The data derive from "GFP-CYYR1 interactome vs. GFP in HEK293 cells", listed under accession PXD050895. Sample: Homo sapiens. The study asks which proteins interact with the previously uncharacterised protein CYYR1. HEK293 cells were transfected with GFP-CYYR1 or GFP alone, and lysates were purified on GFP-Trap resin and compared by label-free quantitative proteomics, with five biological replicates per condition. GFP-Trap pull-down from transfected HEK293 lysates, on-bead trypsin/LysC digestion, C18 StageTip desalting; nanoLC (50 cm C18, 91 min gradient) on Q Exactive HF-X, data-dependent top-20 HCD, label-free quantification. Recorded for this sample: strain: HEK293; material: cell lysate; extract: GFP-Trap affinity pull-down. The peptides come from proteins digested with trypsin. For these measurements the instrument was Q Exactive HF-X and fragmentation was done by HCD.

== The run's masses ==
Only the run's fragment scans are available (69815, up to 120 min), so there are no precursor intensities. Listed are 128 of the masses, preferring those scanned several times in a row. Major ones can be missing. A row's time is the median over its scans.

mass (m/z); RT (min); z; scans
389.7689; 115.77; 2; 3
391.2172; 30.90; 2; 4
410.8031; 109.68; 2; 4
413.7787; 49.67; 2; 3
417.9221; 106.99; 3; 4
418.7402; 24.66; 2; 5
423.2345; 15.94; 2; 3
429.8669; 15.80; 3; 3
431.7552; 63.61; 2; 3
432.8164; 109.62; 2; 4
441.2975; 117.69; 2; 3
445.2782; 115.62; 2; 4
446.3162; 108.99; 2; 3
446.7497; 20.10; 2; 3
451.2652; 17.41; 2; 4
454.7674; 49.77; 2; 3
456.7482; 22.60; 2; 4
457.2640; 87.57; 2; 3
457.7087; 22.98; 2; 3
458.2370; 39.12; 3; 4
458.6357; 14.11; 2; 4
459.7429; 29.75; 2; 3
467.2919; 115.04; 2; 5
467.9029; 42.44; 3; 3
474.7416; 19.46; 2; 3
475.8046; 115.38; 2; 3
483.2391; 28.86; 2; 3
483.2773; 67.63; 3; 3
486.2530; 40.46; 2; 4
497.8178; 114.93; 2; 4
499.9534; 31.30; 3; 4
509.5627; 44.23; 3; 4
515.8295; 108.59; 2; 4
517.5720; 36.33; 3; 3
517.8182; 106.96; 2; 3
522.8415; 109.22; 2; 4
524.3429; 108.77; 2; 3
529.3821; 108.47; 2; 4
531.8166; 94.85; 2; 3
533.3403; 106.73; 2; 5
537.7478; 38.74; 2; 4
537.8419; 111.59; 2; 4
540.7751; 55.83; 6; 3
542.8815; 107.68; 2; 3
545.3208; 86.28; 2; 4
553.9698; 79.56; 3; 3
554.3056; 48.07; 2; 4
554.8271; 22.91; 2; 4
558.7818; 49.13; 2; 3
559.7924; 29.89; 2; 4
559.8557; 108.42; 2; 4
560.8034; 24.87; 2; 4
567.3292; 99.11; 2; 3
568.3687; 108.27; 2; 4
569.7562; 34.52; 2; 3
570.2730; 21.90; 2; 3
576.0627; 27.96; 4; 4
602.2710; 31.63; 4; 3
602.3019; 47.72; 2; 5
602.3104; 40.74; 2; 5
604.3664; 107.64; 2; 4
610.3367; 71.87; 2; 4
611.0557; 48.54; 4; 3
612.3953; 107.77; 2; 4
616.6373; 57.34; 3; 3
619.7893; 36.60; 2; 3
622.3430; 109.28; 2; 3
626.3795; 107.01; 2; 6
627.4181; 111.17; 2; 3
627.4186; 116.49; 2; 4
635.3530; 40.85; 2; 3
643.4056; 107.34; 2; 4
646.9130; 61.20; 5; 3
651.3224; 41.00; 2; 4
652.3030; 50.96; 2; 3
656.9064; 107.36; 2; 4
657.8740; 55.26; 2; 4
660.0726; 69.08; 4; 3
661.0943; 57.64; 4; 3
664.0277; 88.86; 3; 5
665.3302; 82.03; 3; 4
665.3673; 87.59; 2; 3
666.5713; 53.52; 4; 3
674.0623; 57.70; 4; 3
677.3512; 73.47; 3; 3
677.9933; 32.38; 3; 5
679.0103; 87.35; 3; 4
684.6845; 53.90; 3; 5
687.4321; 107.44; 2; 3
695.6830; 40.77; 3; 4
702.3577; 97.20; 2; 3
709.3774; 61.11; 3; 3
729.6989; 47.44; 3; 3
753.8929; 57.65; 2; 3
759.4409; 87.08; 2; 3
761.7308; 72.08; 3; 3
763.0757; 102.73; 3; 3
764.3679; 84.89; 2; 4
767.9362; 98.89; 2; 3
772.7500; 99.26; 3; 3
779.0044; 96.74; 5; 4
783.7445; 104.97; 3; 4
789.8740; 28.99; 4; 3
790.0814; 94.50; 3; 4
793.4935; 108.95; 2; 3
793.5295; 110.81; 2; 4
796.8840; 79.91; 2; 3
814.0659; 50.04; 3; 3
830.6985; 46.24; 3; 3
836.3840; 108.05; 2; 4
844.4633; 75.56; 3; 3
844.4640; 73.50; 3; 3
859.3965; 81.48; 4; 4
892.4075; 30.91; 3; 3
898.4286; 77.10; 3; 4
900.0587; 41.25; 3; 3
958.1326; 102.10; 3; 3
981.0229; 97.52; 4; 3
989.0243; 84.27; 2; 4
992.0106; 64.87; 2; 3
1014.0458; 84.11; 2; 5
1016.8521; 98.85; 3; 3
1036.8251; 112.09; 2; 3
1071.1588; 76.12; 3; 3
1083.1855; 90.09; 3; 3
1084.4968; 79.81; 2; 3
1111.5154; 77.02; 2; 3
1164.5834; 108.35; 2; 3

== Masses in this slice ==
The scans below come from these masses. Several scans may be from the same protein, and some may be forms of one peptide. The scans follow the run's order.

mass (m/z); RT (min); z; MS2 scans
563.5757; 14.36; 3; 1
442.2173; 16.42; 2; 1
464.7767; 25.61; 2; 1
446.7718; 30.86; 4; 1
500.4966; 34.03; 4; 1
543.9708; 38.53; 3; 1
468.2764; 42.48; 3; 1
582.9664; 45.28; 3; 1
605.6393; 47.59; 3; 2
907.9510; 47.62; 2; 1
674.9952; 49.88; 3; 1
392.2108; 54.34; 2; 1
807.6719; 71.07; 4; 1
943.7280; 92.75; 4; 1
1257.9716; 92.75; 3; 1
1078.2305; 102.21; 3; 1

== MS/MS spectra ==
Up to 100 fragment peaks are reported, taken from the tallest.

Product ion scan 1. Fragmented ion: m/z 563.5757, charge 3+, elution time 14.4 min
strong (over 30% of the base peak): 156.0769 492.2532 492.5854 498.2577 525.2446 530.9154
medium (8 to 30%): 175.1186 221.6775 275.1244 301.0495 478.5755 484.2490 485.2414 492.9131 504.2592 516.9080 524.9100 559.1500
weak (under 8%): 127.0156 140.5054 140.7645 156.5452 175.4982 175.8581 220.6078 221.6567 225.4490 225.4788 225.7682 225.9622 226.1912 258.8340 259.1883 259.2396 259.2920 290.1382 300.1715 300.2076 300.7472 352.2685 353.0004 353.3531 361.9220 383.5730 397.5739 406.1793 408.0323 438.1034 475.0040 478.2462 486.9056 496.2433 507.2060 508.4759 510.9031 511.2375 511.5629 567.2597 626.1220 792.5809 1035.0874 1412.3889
Call: no reliable match

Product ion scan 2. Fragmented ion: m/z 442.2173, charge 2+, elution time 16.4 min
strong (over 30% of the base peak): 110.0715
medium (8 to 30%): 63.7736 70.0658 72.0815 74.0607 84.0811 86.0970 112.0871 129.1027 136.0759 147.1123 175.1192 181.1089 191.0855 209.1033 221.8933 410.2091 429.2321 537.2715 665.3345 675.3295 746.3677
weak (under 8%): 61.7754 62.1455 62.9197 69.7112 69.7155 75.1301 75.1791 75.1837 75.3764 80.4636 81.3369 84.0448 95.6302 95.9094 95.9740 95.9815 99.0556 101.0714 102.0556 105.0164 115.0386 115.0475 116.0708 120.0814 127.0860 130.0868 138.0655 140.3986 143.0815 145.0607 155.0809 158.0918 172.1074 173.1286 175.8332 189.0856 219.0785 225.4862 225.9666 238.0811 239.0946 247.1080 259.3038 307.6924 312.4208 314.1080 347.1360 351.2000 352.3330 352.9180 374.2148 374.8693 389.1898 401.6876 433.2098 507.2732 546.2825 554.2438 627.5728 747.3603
Call: HAEELER
Match confidence: 0.95
Other possibilities: none found
From: Signal recognition particle subunit SRP68 (SRP68, Q9UHB9)
Peak assignments:
* 110.0715 = imm(H)
* 175.1192 = y1
* 209.1033 = b2
* 746.3677 = y6
* 86.0970 = imm(L/I)
* 181.1089 = a2
* 675.3295 = y5
* 112.0871 = imm(R-NH3)
* 84.0448 = imm(E-H2O)
* 102.0556 = imm(E)
* 433.2098 = precursor-H2O^2
* 546.2825 = y4
* 158.0918 = y1-NH3

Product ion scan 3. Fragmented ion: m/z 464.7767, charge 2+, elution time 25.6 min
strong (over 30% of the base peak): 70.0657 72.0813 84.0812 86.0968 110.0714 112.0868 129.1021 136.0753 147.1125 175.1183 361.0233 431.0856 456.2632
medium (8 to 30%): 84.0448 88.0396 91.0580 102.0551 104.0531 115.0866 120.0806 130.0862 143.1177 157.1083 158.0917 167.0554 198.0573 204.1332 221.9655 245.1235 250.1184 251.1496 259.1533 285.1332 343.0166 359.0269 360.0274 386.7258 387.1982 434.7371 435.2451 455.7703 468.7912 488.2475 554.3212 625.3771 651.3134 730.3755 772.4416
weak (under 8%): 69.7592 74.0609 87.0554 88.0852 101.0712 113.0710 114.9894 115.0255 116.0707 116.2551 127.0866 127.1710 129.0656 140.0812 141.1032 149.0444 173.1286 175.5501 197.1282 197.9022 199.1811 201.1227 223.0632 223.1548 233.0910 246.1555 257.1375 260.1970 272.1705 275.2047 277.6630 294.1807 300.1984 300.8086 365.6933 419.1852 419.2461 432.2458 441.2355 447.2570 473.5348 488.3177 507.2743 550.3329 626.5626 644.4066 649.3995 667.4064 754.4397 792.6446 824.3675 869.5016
Call: RFHLLSR
Match confidence: 0.99
Other possibilities: none found
From: Signal recognition particle subunit SRP68 (SRP68, Q9UHB9)
Peak assignments:
* 456.2632 = precursor-NH3^2
* 86.0968 = imm(L/I)
* 175.1183 = y1
* 110.0714 = imm(H)
* 112.0868 = imm(R-NH3)
* 455.7703 = precursor-H2O^2
* 120.0806 = imm(F)
* 157.1083 = y1-H2O
* 772.4416 = y6
* 158.0917 = y1-NH3
* 625.3771 = y5
* 245.1235 = y2-NH3
* 554.3212 = b4
* 386.7258 = y6^2
* 667.4064 = b5
* 277.6630 = b4^2
* 441.2355 = b3
* 754.4397 = b6
* 488.3177 = y4

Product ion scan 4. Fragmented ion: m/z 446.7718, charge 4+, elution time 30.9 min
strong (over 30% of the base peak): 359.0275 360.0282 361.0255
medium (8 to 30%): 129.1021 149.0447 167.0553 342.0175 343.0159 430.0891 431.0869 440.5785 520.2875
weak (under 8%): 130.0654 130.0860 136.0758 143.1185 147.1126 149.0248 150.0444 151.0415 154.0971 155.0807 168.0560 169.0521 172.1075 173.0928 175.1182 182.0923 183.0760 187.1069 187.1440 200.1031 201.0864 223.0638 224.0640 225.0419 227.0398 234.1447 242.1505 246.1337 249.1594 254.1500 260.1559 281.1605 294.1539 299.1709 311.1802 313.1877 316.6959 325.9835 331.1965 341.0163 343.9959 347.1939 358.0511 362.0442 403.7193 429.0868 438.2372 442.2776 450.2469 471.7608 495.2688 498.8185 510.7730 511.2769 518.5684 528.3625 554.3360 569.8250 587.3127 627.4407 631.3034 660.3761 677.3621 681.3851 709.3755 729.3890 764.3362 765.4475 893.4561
Call: VGHVGPLQIGQAVKKPR
Match confidence: 0.90
Other possibilities: none found
From: E3 ubiquitin-protein ligase TRIM32 (TRIM32, Q13049)
Peak assignments:
* 129.1021 = a2
* 442.2776 = y8^2
* 498.8185 = y9^2
* 554.3360 = y10-NH3^2
* 175.1182 = y1
* 450.2469 = b5
* 528.3625 = y4
* 627.4407 = y5
* 660.3761 = b7
* 294.1539 = b3

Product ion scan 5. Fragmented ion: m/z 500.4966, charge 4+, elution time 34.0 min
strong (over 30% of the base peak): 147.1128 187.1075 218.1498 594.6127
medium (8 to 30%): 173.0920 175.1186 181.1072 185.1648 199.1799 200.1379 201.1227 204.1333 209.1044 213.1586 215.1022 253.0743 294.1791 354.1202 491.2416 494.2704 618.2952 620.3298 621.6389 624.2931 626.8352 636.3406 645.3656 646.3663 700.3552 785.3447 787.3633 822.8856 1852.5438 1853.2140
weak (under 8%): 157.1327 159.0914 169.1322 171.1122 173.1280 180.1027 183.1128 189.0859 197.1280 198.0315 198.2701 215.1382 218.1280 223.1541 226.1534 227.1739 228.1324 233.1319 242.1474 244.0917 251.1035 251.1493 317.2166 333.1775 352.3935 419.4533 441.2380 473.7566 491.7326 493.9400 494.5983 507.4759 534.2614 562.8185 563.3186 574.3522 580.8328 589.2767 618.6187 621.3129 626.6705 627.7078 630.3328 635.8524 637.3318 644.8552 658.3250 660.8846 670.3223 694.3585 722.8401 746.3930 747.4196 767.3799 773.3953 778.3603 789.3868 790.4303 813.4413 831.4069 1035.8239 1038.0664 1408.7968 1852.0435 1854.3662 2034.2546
Call: HAEELERLCESNRVDAK
Match confidence: 0.90
Other possibilities: none found
From: Signal recognition particle subunit SRP68 (SRP68, Q9UHB9)
Peak assignments:
* 594.6127 = b15^3
* 218.1498 = y2
* 147.1128 = y1
* 209.1044 = b2
* 201.1227 = y2-NH3
* 181.1072 = a2
* 200.1379 = y2-H2O
* 618.2952 = b16^3
* 621.3129 = y16^3
* 637.3318 = y11-NH3^2
* 831.4069 = y14^2
* 333.1775 = y3

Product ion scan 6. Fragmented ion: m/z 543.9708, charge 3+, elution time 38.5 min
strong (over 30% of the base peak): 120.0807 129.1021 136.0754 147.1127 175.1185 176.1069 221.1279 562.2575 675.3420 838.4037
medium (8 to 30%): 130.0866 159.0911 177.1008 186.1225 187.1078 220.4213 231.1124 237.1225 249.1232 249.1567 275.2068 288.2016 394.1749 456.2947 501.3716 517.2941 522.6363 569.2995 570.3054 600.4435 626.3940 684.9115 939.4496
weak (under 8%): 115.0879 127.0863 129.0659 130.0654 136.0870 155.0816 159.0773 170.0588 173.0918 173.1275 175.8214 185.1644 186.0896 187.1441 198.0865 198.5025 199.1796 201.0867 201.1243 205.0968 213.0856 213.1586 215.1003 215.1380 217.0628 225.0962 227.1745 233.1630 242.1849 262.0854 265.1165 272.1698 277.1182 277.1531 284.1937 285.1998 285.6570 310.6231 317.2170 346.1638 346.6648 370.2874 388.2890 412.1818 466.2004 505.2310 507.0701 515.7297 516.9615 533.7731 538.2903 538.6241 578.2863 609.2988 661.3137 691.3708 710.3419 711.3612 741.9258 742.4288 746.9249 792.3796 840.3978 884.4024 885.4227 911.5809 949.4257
Call: M(ox)NSDRVPDVVLIKK
Match confidence: 0.90
Other possibilities: none found
From: 60S ribosomal export protein NMD3 (NMD3, Q96D46)
Peak assignments:
* 129.1021 = y1-H2O
* 147.1127 = y1
* 130.0866 = y1-NH3
* 275.2068 = y2
* 684.9115 = y12^2
* 501.3716 = y4
* 522.6363 = precursor-CH4SO^3
* 600.4435 = y5
* 456.2947 = y8^2
* 538.6241 = precursor-NH3^3 iso1
* 262.0854 = b2
* 911.5809 = y8
* 388.2890 = y3
* 538.2903 = precursor-NH3^3
* 515.7297 = b9^2
* 198.0865 = b2-CH4SO
* 310.6231 = b5^2
* 741.9258 = y13^2
* 466.2004 = b8^2

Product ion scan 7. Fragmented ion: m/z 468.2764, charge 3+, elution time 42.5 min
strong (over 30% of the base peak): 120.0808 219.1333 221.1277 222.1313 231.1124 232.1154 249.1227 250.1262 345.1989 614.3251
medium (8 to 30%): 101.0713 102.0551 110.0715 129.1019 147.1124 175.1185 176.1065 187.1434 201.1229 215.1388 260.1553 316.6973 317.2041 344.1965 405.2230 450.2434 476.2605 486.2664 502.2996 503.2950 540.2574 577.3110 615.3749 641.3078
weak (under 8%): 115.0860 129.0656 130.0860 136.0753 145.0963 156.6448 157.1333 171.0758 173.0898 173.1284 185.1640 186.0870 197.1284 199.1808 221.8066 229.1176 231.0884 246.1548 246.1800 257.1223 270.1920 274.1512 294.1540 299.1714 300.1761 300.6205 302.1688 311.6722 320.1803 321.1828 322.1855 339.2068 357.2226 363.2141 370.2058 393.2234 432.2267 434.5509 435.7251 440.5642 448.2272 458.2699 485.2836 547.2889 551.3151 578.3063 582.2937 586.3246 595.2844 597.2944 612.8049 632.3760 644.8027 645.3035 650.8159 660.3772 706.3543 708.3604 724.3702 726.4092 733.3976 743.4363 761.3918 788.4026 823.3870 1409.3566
Against scan 4, this peptide measures about 381.25 Da lighter. Recurring here: that scan's b3, b5 and b7. Shifted by that mass: that scan's y4 to 147.1124 (y1 here).
Call: VGHVGPLQIGQAVK
Match confidence: 0.90
Other possibilities: none found
From: E3 ubiquitin-protein ligase TRIM32 (TRIM32, Q13049)
Peak assignments:
* 101.0713 = imm(Q)
* 450.2434 = b5
* 502.2996 = y5
* 129.1019 = a2
* 110.0715 = imm(H)
* 615.3749 = y6
* 147.1124 = y1
* 660.3772 = b7
* 726.4092 = y7-NH3
* 294.1540 = b3
* 130.0860 = y1-NH3
* 274.1512 = b6^2
* 246.1800 = y2
* 393.2234 = b4
* 432.2267 = b5-H2O
* 547.2889 = b6
* 743.4363 = y7
Further peaks fit a co-eluting peptide: RISEQFTAM(ox)FR, charge 3, m/z 467.90; its peaks: y1 175.1185, b2 270.1920, y2 322.1855, b3 357.2226, b4 486.2664, y4 540.2574, b5 614.3251, y5 641.3078, b6 761.3918

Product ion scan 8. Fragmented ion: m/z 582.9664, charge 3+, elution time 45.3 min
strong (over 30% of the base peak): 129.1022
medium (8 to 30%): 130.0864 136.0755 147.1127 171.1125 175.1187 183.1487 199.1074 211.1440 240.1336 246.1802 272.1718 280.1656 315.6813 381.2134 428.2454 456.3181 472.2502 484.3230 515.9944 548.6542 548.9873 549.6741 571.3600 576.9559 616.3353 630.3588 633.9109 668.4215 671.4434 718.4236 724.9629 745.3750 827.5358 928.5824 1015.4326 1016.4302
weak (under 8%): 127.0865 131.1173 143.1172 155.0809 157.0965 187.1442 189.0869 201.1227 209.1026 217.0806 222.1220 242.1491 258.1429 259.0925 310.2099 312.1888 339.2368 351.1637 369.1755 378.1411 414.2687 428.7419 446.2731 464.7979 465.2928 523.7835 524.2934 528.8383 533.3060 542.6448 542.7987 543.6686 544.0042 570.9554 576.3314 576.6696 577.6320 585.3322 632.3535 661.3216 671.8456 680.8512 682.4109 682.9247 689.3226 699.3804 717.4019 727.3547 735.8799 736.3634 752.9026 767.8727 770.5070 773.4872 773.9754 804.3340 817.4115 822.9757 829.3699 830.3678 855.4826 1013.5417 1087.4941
Call: EKEEFASAHFSPVLR
Match confidence: 0.99
Other possibilities: none found
From: Telomere length regulation protein TEL2 homolog (TELO2, Q9Y4R8)
Peak assignments:
* 240.1336 = b2-H2O
* 718.4236 = y6
* 175.1187 = y1
* 571.3600 = y5
* 745.3750 = y13^2
* 576.9559 = precursor-H2O^3
* 428.2454 = y7^2
* 616.3353 = y11^2
* 484.3230 = y4
* 680.8512 = y12^2
* 855.4826 = y7
* 736.3634 = y13-H2O^2
* 542.7987 = y10^2
* 671.8456 = y12-H2O^2
* 369.1755 = b3-H2O
* 258.1429 = b2
* 804.3340 = b7-NH3
* 1013.5417 = y9

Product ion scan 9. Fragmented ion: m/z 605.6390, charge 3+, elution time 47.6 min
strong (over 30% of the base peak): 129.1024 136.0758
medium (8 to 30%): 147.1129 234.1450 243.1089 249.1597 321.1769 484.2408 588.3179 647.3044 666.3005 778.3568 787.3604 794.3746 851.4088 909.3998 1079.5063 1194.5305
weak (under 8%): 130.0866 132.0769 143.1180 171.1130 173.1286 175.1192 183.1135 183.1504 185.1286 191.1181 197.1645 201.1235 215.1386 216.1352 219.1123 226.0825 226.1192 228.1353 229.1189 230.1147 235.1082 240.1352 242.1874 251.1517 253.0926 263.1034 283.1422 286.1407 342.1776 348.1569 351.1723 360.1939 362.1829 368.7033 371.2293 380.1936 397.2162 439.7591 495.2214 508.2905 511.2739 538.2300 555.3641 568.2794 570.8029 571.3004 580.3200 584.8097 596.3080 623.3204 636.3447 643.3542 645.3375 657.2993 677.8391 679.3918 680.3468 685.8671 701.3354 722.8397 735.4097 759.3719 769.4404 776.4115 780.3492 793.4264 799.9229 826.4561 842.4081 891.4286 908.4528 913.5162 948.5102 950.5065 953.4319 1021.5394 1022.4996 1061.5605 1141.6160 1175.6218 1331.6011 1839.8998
Call: IKEIHDGLDFYYSSK
Match confidence: 0.99
Other possibilities: none found
From: 60S ribosomal export protein NMD3 (NMD3, Q96D46)
Peak assignments:
* 129.1024 = y1-H2O
* 136.0758 = imm(Y)
* 851.4088 = y14^2
* 666.3005 = y11^2
* 321.1769 = y3
* 484.2408 = y4
* 909.3998 = y7
* 234.1450 = y2
* 147.1129 = y1
* 647.3044 = y5
* 794.3746 = y6
* 1194.5305 = y10
* 787.3604 = y13^2
* 1079.5063 = y9
* 778.3568 = y13-H2O^2
* 201.1235 = LD-CO internal
* 130.0866 = y1-NH3
* 371.2293 = b3
* 511.2739 = b9^2
* 380.1936 = EIH internal
* 508.2905 = KEIH internal
* 253.0926 = HD internal
* 242.1874 = b2
* 368.7033 = b6^2
* 397.2162 = b7^2
* 793.4264 = b7
* 722.8397 = y12^2
* 1331.6011 = y11
* 251.1517 = IH internal
* 235.1082 = DF-CO internal
* 1021.5394 = b9
* 842.4081 = y14-H2O^2
* 362.1829 = EIH-H2O internal
* 286.1407 = DGL internal
* 216.1352 = y2-H2O
* 171.1130 = GL internal
* 657.2993 = y11-H2O^2
* 495.2214 = EIHD internal
* 360.1939 = b6-NH3^2
* 143.1180 = GL-CO internal
* 263.1034 = DF internal
* 229.1189 = LD internal
* 584.8097 = b10^2

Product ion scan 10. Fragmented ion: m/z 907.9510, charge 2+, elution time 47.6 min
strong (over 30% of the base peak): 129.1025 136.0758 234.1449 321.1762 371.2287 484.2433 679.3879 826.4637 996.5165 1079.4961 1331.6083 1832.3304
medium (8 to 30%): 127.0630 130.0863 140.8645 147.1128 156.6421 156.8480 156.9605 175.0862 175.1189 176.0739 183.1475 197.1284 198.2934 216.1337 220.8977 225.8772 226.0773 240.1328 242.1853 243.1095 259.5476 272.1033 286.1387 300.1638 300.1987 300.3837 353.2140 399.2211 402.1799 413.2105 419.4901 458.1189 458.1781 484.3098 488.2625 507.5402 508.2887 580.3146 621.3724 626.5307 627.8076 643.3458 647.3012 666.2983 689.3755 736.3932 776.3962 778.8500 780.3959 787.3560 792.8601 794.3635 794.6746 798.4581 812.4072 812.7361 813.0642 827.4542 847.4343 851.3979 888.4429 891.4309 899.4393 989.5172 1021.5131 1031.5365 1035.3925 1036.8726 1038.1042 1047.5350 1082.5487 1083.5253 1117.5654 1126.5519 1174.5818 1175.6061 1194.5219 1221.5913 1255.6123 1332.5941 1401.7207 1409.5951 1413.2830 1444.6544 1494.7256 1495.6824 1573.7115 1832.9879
Same neutral mass as scan 9, in a different charge state and at about the same time. Shared peaks include scan 9's y5, y6, y9, y10, y11, y11^2, y13^2 and y14^2.
Call: IKEIHDGLDFYYSSK
Match confidence: 0.99
Other possibilities: none found
From: 60S ribosomal export protein NMD3 (NMD3, Q96D46)
Peak assignments:
* 129.1025 = y1-H2O
* 136.0758 = imm(Y)
* 1331.6083 = y11
* 321.1762 = y3
* 234.1449 = y2
* 371.2287 = b3
* 484.2433 = y4
* 1079.4961 = y9
* 242.1853 = b2
* 1194.5219 = y10
* 147.1128 = y1
* 666.2983 = y11^2
* 851.3979 = y14^2
* 286.1387 = DGL internal
* 787.3560 = y13^2
* 130.0863 = y1-NH3
* 899.4393 = precursor-NH3^2
* 1444.6544 = y12
* 621.3724 = b5
* 794.3635 = y6
* 216.1337 = y2-H2O
* 736.3932 = b6
* 1021.5131 = b9
* 353.2140 = b3-H2O
* 776.3962 = b7-NH3
* 484.3098 = b4
* 778.8500 = y13-NH3^2
* 647.3012 = y5
* 508.2887 = KEIH internal
* 1494.7256 = b12
* 1573.7115 = y13

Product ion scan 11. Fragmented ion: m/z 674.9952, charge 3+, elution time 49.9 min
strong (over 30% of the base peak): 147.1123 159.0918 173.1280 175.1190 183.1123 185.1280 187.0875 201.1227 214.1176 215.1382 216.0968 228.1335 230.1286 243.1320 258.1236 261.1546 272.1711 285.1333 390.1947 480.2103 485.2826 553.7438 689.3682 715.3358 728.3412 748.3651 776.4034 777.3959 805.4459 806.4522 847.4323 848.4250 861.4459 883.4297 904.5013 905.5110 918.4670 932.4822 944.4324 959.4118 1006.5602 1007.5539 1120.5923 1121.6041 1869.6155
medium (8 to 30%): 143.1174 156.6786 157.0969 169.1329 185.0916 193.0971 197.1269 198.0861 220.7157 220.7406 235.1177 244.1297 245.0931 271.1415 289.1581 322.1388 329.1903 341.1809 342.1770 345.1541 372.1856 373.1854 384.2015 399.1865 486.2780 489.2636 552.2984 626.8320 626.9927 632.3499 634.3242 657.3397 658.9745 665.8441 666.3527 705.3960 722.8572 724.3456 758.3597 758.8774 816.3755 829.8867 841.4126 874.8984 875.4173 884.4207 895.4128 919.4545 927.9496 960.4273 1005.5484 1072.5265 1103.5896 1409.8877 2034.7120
Call: AWSYAMQLKQEANTEPR
Match confidence: 0.90
Other possibilities: none found
From: Signal recognition particle subunit SRP68 (SRP68, Q9UHB9)
Peak assignments:
* 883.4297 = y15^2
* 175.1190 = y1
* 230.1286 = a2
* 272.1711 = y2
* 258.1236 = b2
* 159.0918 = imm(W)
* 944.4324 = y8
* 816.3755 = y7
* 1072.5265 = y9
* 657.3397 = y11^2
* 722.8572 = y12^2
* 345.1541 = b3
* 874.8984 = y15-NH3^2

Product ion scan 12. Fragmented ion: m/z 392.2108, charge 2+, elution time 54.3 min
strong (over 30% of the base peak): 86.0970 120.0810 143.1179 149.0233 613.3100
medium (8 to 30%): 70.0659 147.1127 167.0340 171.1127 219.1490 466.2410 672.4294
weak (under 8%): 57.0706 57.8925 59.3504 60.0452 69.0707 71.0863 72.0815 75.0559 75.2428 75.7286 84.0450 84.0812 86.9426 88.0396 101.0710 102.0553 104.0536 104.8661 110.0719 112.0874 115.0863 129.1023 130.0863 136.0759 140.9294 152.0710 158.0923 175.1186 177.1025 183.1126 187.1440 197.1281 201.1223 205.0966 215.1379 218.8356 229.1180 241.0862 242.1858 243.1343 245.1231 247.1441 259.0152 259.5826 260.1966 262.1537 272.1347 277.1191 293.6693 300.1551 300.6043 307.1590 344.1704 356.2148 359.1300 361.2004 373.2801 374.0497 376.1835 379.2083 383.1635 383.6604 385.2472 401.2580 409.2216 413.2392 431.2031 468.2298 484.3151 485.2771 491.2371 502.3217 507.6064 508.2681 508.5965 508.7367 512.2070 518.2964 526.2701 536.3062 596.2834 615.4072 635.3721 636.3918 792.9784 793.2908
Call: GIFGFRS
Match confidence: 0.90
Other possibilities: none found
From: Signal recognition particle subunit SRP68 (SRP68, Q9UHB9)
Peak assignments:
* 86.0970 = imm(L/I)
* 143.1179 = a2
* 120.0810 = imm(F)
* 613.3100 = y5
* 466.2410 = y4
* 171.1127 = b2
* 307.1590 = y5^2
* 409.2216 = y3
* 205.0966 = FG internal
* 245.1231 = y2-NH3
* 112.0874 = imm(R-NH3)
* 596.2834 = y5-NH3
* 508.2681 = FGFR internal
* 177.1025 = FG-CO internal
* 60.0452 = imm(S)
* 88.0396 = y1-H2O
* 361.2004 = GFR internal
* 262.1537 = y2

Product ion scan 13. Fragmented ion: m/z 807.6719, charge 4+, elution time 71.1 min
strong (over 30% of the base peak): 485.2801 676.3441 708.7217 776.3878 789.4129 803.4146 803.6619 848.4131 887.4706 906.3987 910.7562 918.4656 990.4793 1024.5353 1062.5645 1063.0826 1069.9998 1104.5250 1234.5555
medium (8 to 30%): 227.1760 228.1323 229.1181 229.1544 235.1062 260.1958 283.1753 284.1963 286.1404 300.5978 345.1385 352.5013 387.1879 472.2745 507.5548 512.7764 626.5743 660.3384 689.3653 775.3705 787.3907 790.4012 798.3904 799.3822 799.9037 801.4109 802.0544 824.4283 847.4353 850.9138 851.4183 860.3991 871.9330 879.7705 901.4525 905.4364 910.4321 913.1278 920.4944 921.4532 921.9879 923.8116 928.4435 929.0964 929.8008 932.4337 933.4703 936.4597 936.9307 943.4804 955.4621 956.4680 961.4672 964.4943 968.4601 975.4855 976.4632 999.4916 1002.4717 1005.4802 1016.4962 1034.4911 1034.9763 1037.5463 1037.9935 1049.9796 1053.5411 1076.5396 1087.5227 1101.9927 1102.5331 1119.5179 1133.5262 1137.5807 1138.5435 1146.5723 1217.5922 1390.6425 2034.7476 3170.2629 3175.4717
Call: QRDYILEGEPGKVSNLQYLHSYLTYIK
Match confidence: 0.90
Other possibilities: none found
From: Signal recognition particle subunit SRP68 (SRP68, Q9UHB9)
Peak assignments:
* 1104.5250 = b9
* 708.7217 = y18^3
* 676.3441 = b5
* 1024.5353 = y8
* 803.4146 = precursor-NH3^4
* 918.4656 = b7
* 803.6619 = precursor-NH3^4 iso1
* 1062.5645 = y18^2
* 789.4129 = b6
* 887.4706 = y7
* 975.4855 = b8
* 512.7764 = y8^2
* 260.1958 = y2
* 1076.5396 = a9
* 283.1753 = PGK internal
* 1087.5227 = b9-NH3
* 901.4525 = b7-NH3
* 964.4943 = b17^2

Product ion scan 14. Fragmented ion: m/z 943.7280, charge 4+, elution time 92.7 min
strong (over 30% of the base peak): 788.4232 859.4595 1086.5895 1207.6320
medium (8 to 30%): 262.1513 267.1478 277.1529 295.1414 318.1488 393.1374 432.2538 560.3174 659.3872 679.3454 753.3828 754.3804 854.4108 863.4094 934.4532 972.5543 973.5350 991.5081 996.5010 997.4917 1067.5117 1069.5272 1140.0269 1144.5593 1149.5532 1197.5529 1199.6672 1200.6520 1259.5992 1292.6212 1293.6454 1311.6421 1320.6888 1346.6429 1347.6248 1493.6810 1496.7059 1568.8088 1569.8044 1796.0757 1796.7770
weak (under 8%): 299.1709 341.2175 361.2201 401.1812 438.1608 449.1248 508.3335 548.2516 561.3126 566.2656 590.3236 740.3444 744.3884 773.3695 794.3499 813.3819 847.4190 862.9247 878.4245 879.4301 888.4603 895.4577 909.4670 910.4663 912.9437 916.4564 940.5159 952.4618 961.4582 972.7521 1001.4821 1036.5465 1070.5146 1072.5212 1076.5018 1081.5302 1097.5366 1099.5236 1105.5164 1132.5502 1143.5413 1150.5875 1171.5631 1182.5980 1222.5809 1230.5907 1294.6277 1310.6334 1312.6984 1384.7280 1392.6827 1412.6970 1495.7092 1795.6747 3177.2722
Call: FFTGSLAEVEKSNSQVVEEQSYLLNIAEVQAVSR
Match confidence: 0.99
Other possibilities: none found
From: E3 ubiquitin-protein ligase TRIM32 (TRIM32, Q13049)
Peak assignments:
* 859.4595 = y8
* 1086.5895 = y10
* 788.4232 = y7
* 262.1513 = y2
* 267.1478 = a2
* 1199.6672 = y11
* 560.3174 = y5
* 972.5543 = y9
* 659.3872 = y6
* 295.1414 = b2
* 432.2538 = y4
* 1140.0269 = b21-H2O^2
* 934.4532 = b9-H2O
* 854.4108 = b16-NH3^2
* 862.9247 = b16^2
* 910.4663 = y16^2
* 1105.5164 = b20^2
* 1230.5907 = b22^2
* 299.1709 = NIA internal
* 813.3819 = b15^2
* 952.4618 = b9
* 341.2175 = LLN internal
* 1081.5302 = b10
* 1392.6827 = b13-H2O
* 361.2201 = y3

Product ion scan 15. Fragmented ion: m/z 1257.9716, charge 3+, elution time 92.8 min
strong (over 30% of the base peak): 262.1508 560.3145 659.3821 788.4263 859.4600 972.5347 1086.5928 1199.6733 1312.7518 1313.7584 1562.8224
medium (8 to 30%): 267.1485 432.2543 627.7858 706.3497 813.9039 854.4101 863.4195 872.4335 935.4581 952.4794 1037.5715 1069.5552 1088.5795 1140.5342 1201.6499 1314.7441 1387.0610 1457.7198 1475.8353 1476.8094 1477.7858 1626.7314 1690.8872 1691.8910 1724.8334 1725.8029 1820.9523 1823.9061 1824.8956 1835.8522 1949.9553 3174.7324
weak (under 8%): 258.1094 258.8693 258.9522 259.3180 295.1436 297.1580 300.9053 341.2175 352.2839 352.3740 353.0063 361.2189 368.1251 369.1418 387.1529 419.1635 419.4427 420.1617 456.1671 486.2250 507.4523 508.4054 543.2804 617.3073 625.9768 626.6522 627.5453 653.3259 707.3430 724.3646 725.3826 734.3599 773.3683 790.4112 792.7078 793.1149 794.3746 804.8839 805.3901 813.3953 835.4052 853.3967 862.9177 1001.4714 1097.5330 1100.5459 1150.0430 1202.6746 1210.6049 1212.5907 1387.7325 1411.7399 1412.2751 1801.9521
Same neutral mass as scan 14, at another charge and at about the same time. Recurring here: that scan's y4, y5, y6, y7, y8, y9, y10 and y11.
Call: FFTGSLAEVEKSNSQVVEEQSYLLNIAEVQAVSR
Match confidence: 0.99
Other possibilities: none found
From: E3 ubiquitin-protein ligase TRIM32 (TRIM32, Q13049)
Peak assignments:
* 859.4600 = y8
* 1086.5928 = y10
* 1199.6733 = y11
* 1313.7584 = y12 iso1
* 1312.7518 = y12
* 788.4263 = y7
* 560.3145 = y5
* 262.1508 = y2
* 972.5347 = y9
* 659.3821 = y6
* 432.2543 = y4
* 1475.8353 = y13
* 1824.8956 = b17 iso1
* 952.4794 = b9
* 1691.8910 = y15 iso1
* 863.4195 = b16^2 iso1
* 267.1485 = a2
* 1823.9061 = b17
* 854.4101 = b16-NH3^2
* 1140.5342 = b21-NH3^2
* 813.9039 = b15^2 iso1
* 1724.8334 = b16
* 1069.5552 = y10-NH3
* 1690.8872 = y15
* 706.3497 = b7-H2O
* 341.2175 = LLN internal
* 805.3901 = b15-NH3^2 iso1
* 853.3967 = b8
* 295.1436 = b2
* 813.3953 = b15^2
* 361.2189 = y3
* 1801.9521 = y16-H2O
* 862.9177 = b16^2
* 724.3646 = b7
* 653.3259 = b6
* 804.8839 = b15-NH3^2
* 543.2804 = y5-NH3
* 369.1418 = EEQ-H2O internal
* 258.1094 = EQ internal
* 387.1529 = EEQ internal
* 835.4052 = b8-H2O

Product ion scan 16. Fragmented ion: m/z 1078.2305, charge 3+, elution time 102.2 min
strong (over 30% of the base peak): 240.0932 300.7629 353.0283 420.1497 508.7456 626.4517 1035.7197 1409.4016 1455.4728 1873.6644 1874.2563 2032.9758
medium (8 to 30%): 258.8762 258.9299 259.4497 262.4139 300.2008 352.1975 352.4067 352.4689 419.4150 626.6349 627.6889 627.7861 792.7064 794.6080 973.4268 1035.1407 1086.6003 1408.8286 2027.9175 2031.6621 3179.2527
Call: no reliable match

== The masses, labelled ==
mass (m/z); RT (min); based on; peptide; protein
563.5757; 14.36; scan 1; unknown; -
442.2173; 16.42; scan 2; HAEELER; SRP68
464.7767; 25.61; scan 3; RFHLLSR; SRP68
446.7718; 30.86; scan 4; VGHVGPLQIGQAVKKPR; TRIM32
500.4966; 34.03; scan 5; HAEELERLCESNRVDAK; SRP68
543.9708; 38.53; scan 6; M(ox)NSDRVPDVVLIKK; NMD3
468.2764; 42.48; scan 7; VGHVGPLQIGQAVK; TRIM32
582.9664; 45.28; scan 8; EKEEFASAHFSPVLR; TELO2
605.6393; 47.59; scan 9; IKEIHDGLDFYYSSK; NMD3
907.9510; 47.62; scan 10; IKEIHDGLDFYYSSK; NMD3
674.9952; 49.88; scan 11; AWSYAMQLKQEANTEPR; SRP68
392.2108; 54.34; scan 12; GIFGFRS; SRP68
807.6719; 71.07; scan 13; QRDYILEGEPGKVSNLQYLHSYLTYIK; SRP68
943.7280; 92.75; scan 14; FFTGSLAEVEKSNSQVVEEQSYLLNIAEVQAVSR; TRIM32
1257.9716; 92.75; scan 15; FFTGSLAEVEKSNSQVVEEQSYLLNIAEVQAVSR; TRIM32
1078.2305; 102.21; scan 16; unknown; -

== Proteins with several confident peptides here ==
- Scans 2, 3, 5, 11, 12 and 13: 6 peptides of Signal recognition particle subunit SRP68 (SRP68, Q9UHB9). These scans cover residues 134-150, 152-158, 165-181, 361-387 and 621-627 of its 627 residues.
- Scans 4, 7, 14 and 15: 3 peptides of E3 ubiquitin-protein ligase TRIM32 (TRIM32, Q13049). These scans cover residues 205-238 and 283-299 of its 653 residues.
- Scans 6, 9 and 10: 2 peptides of 60S ribosomal export protein NMD3 (NMD3, Q96D46). These scans cover residues 188-202 and 393-406 of its 503 residues.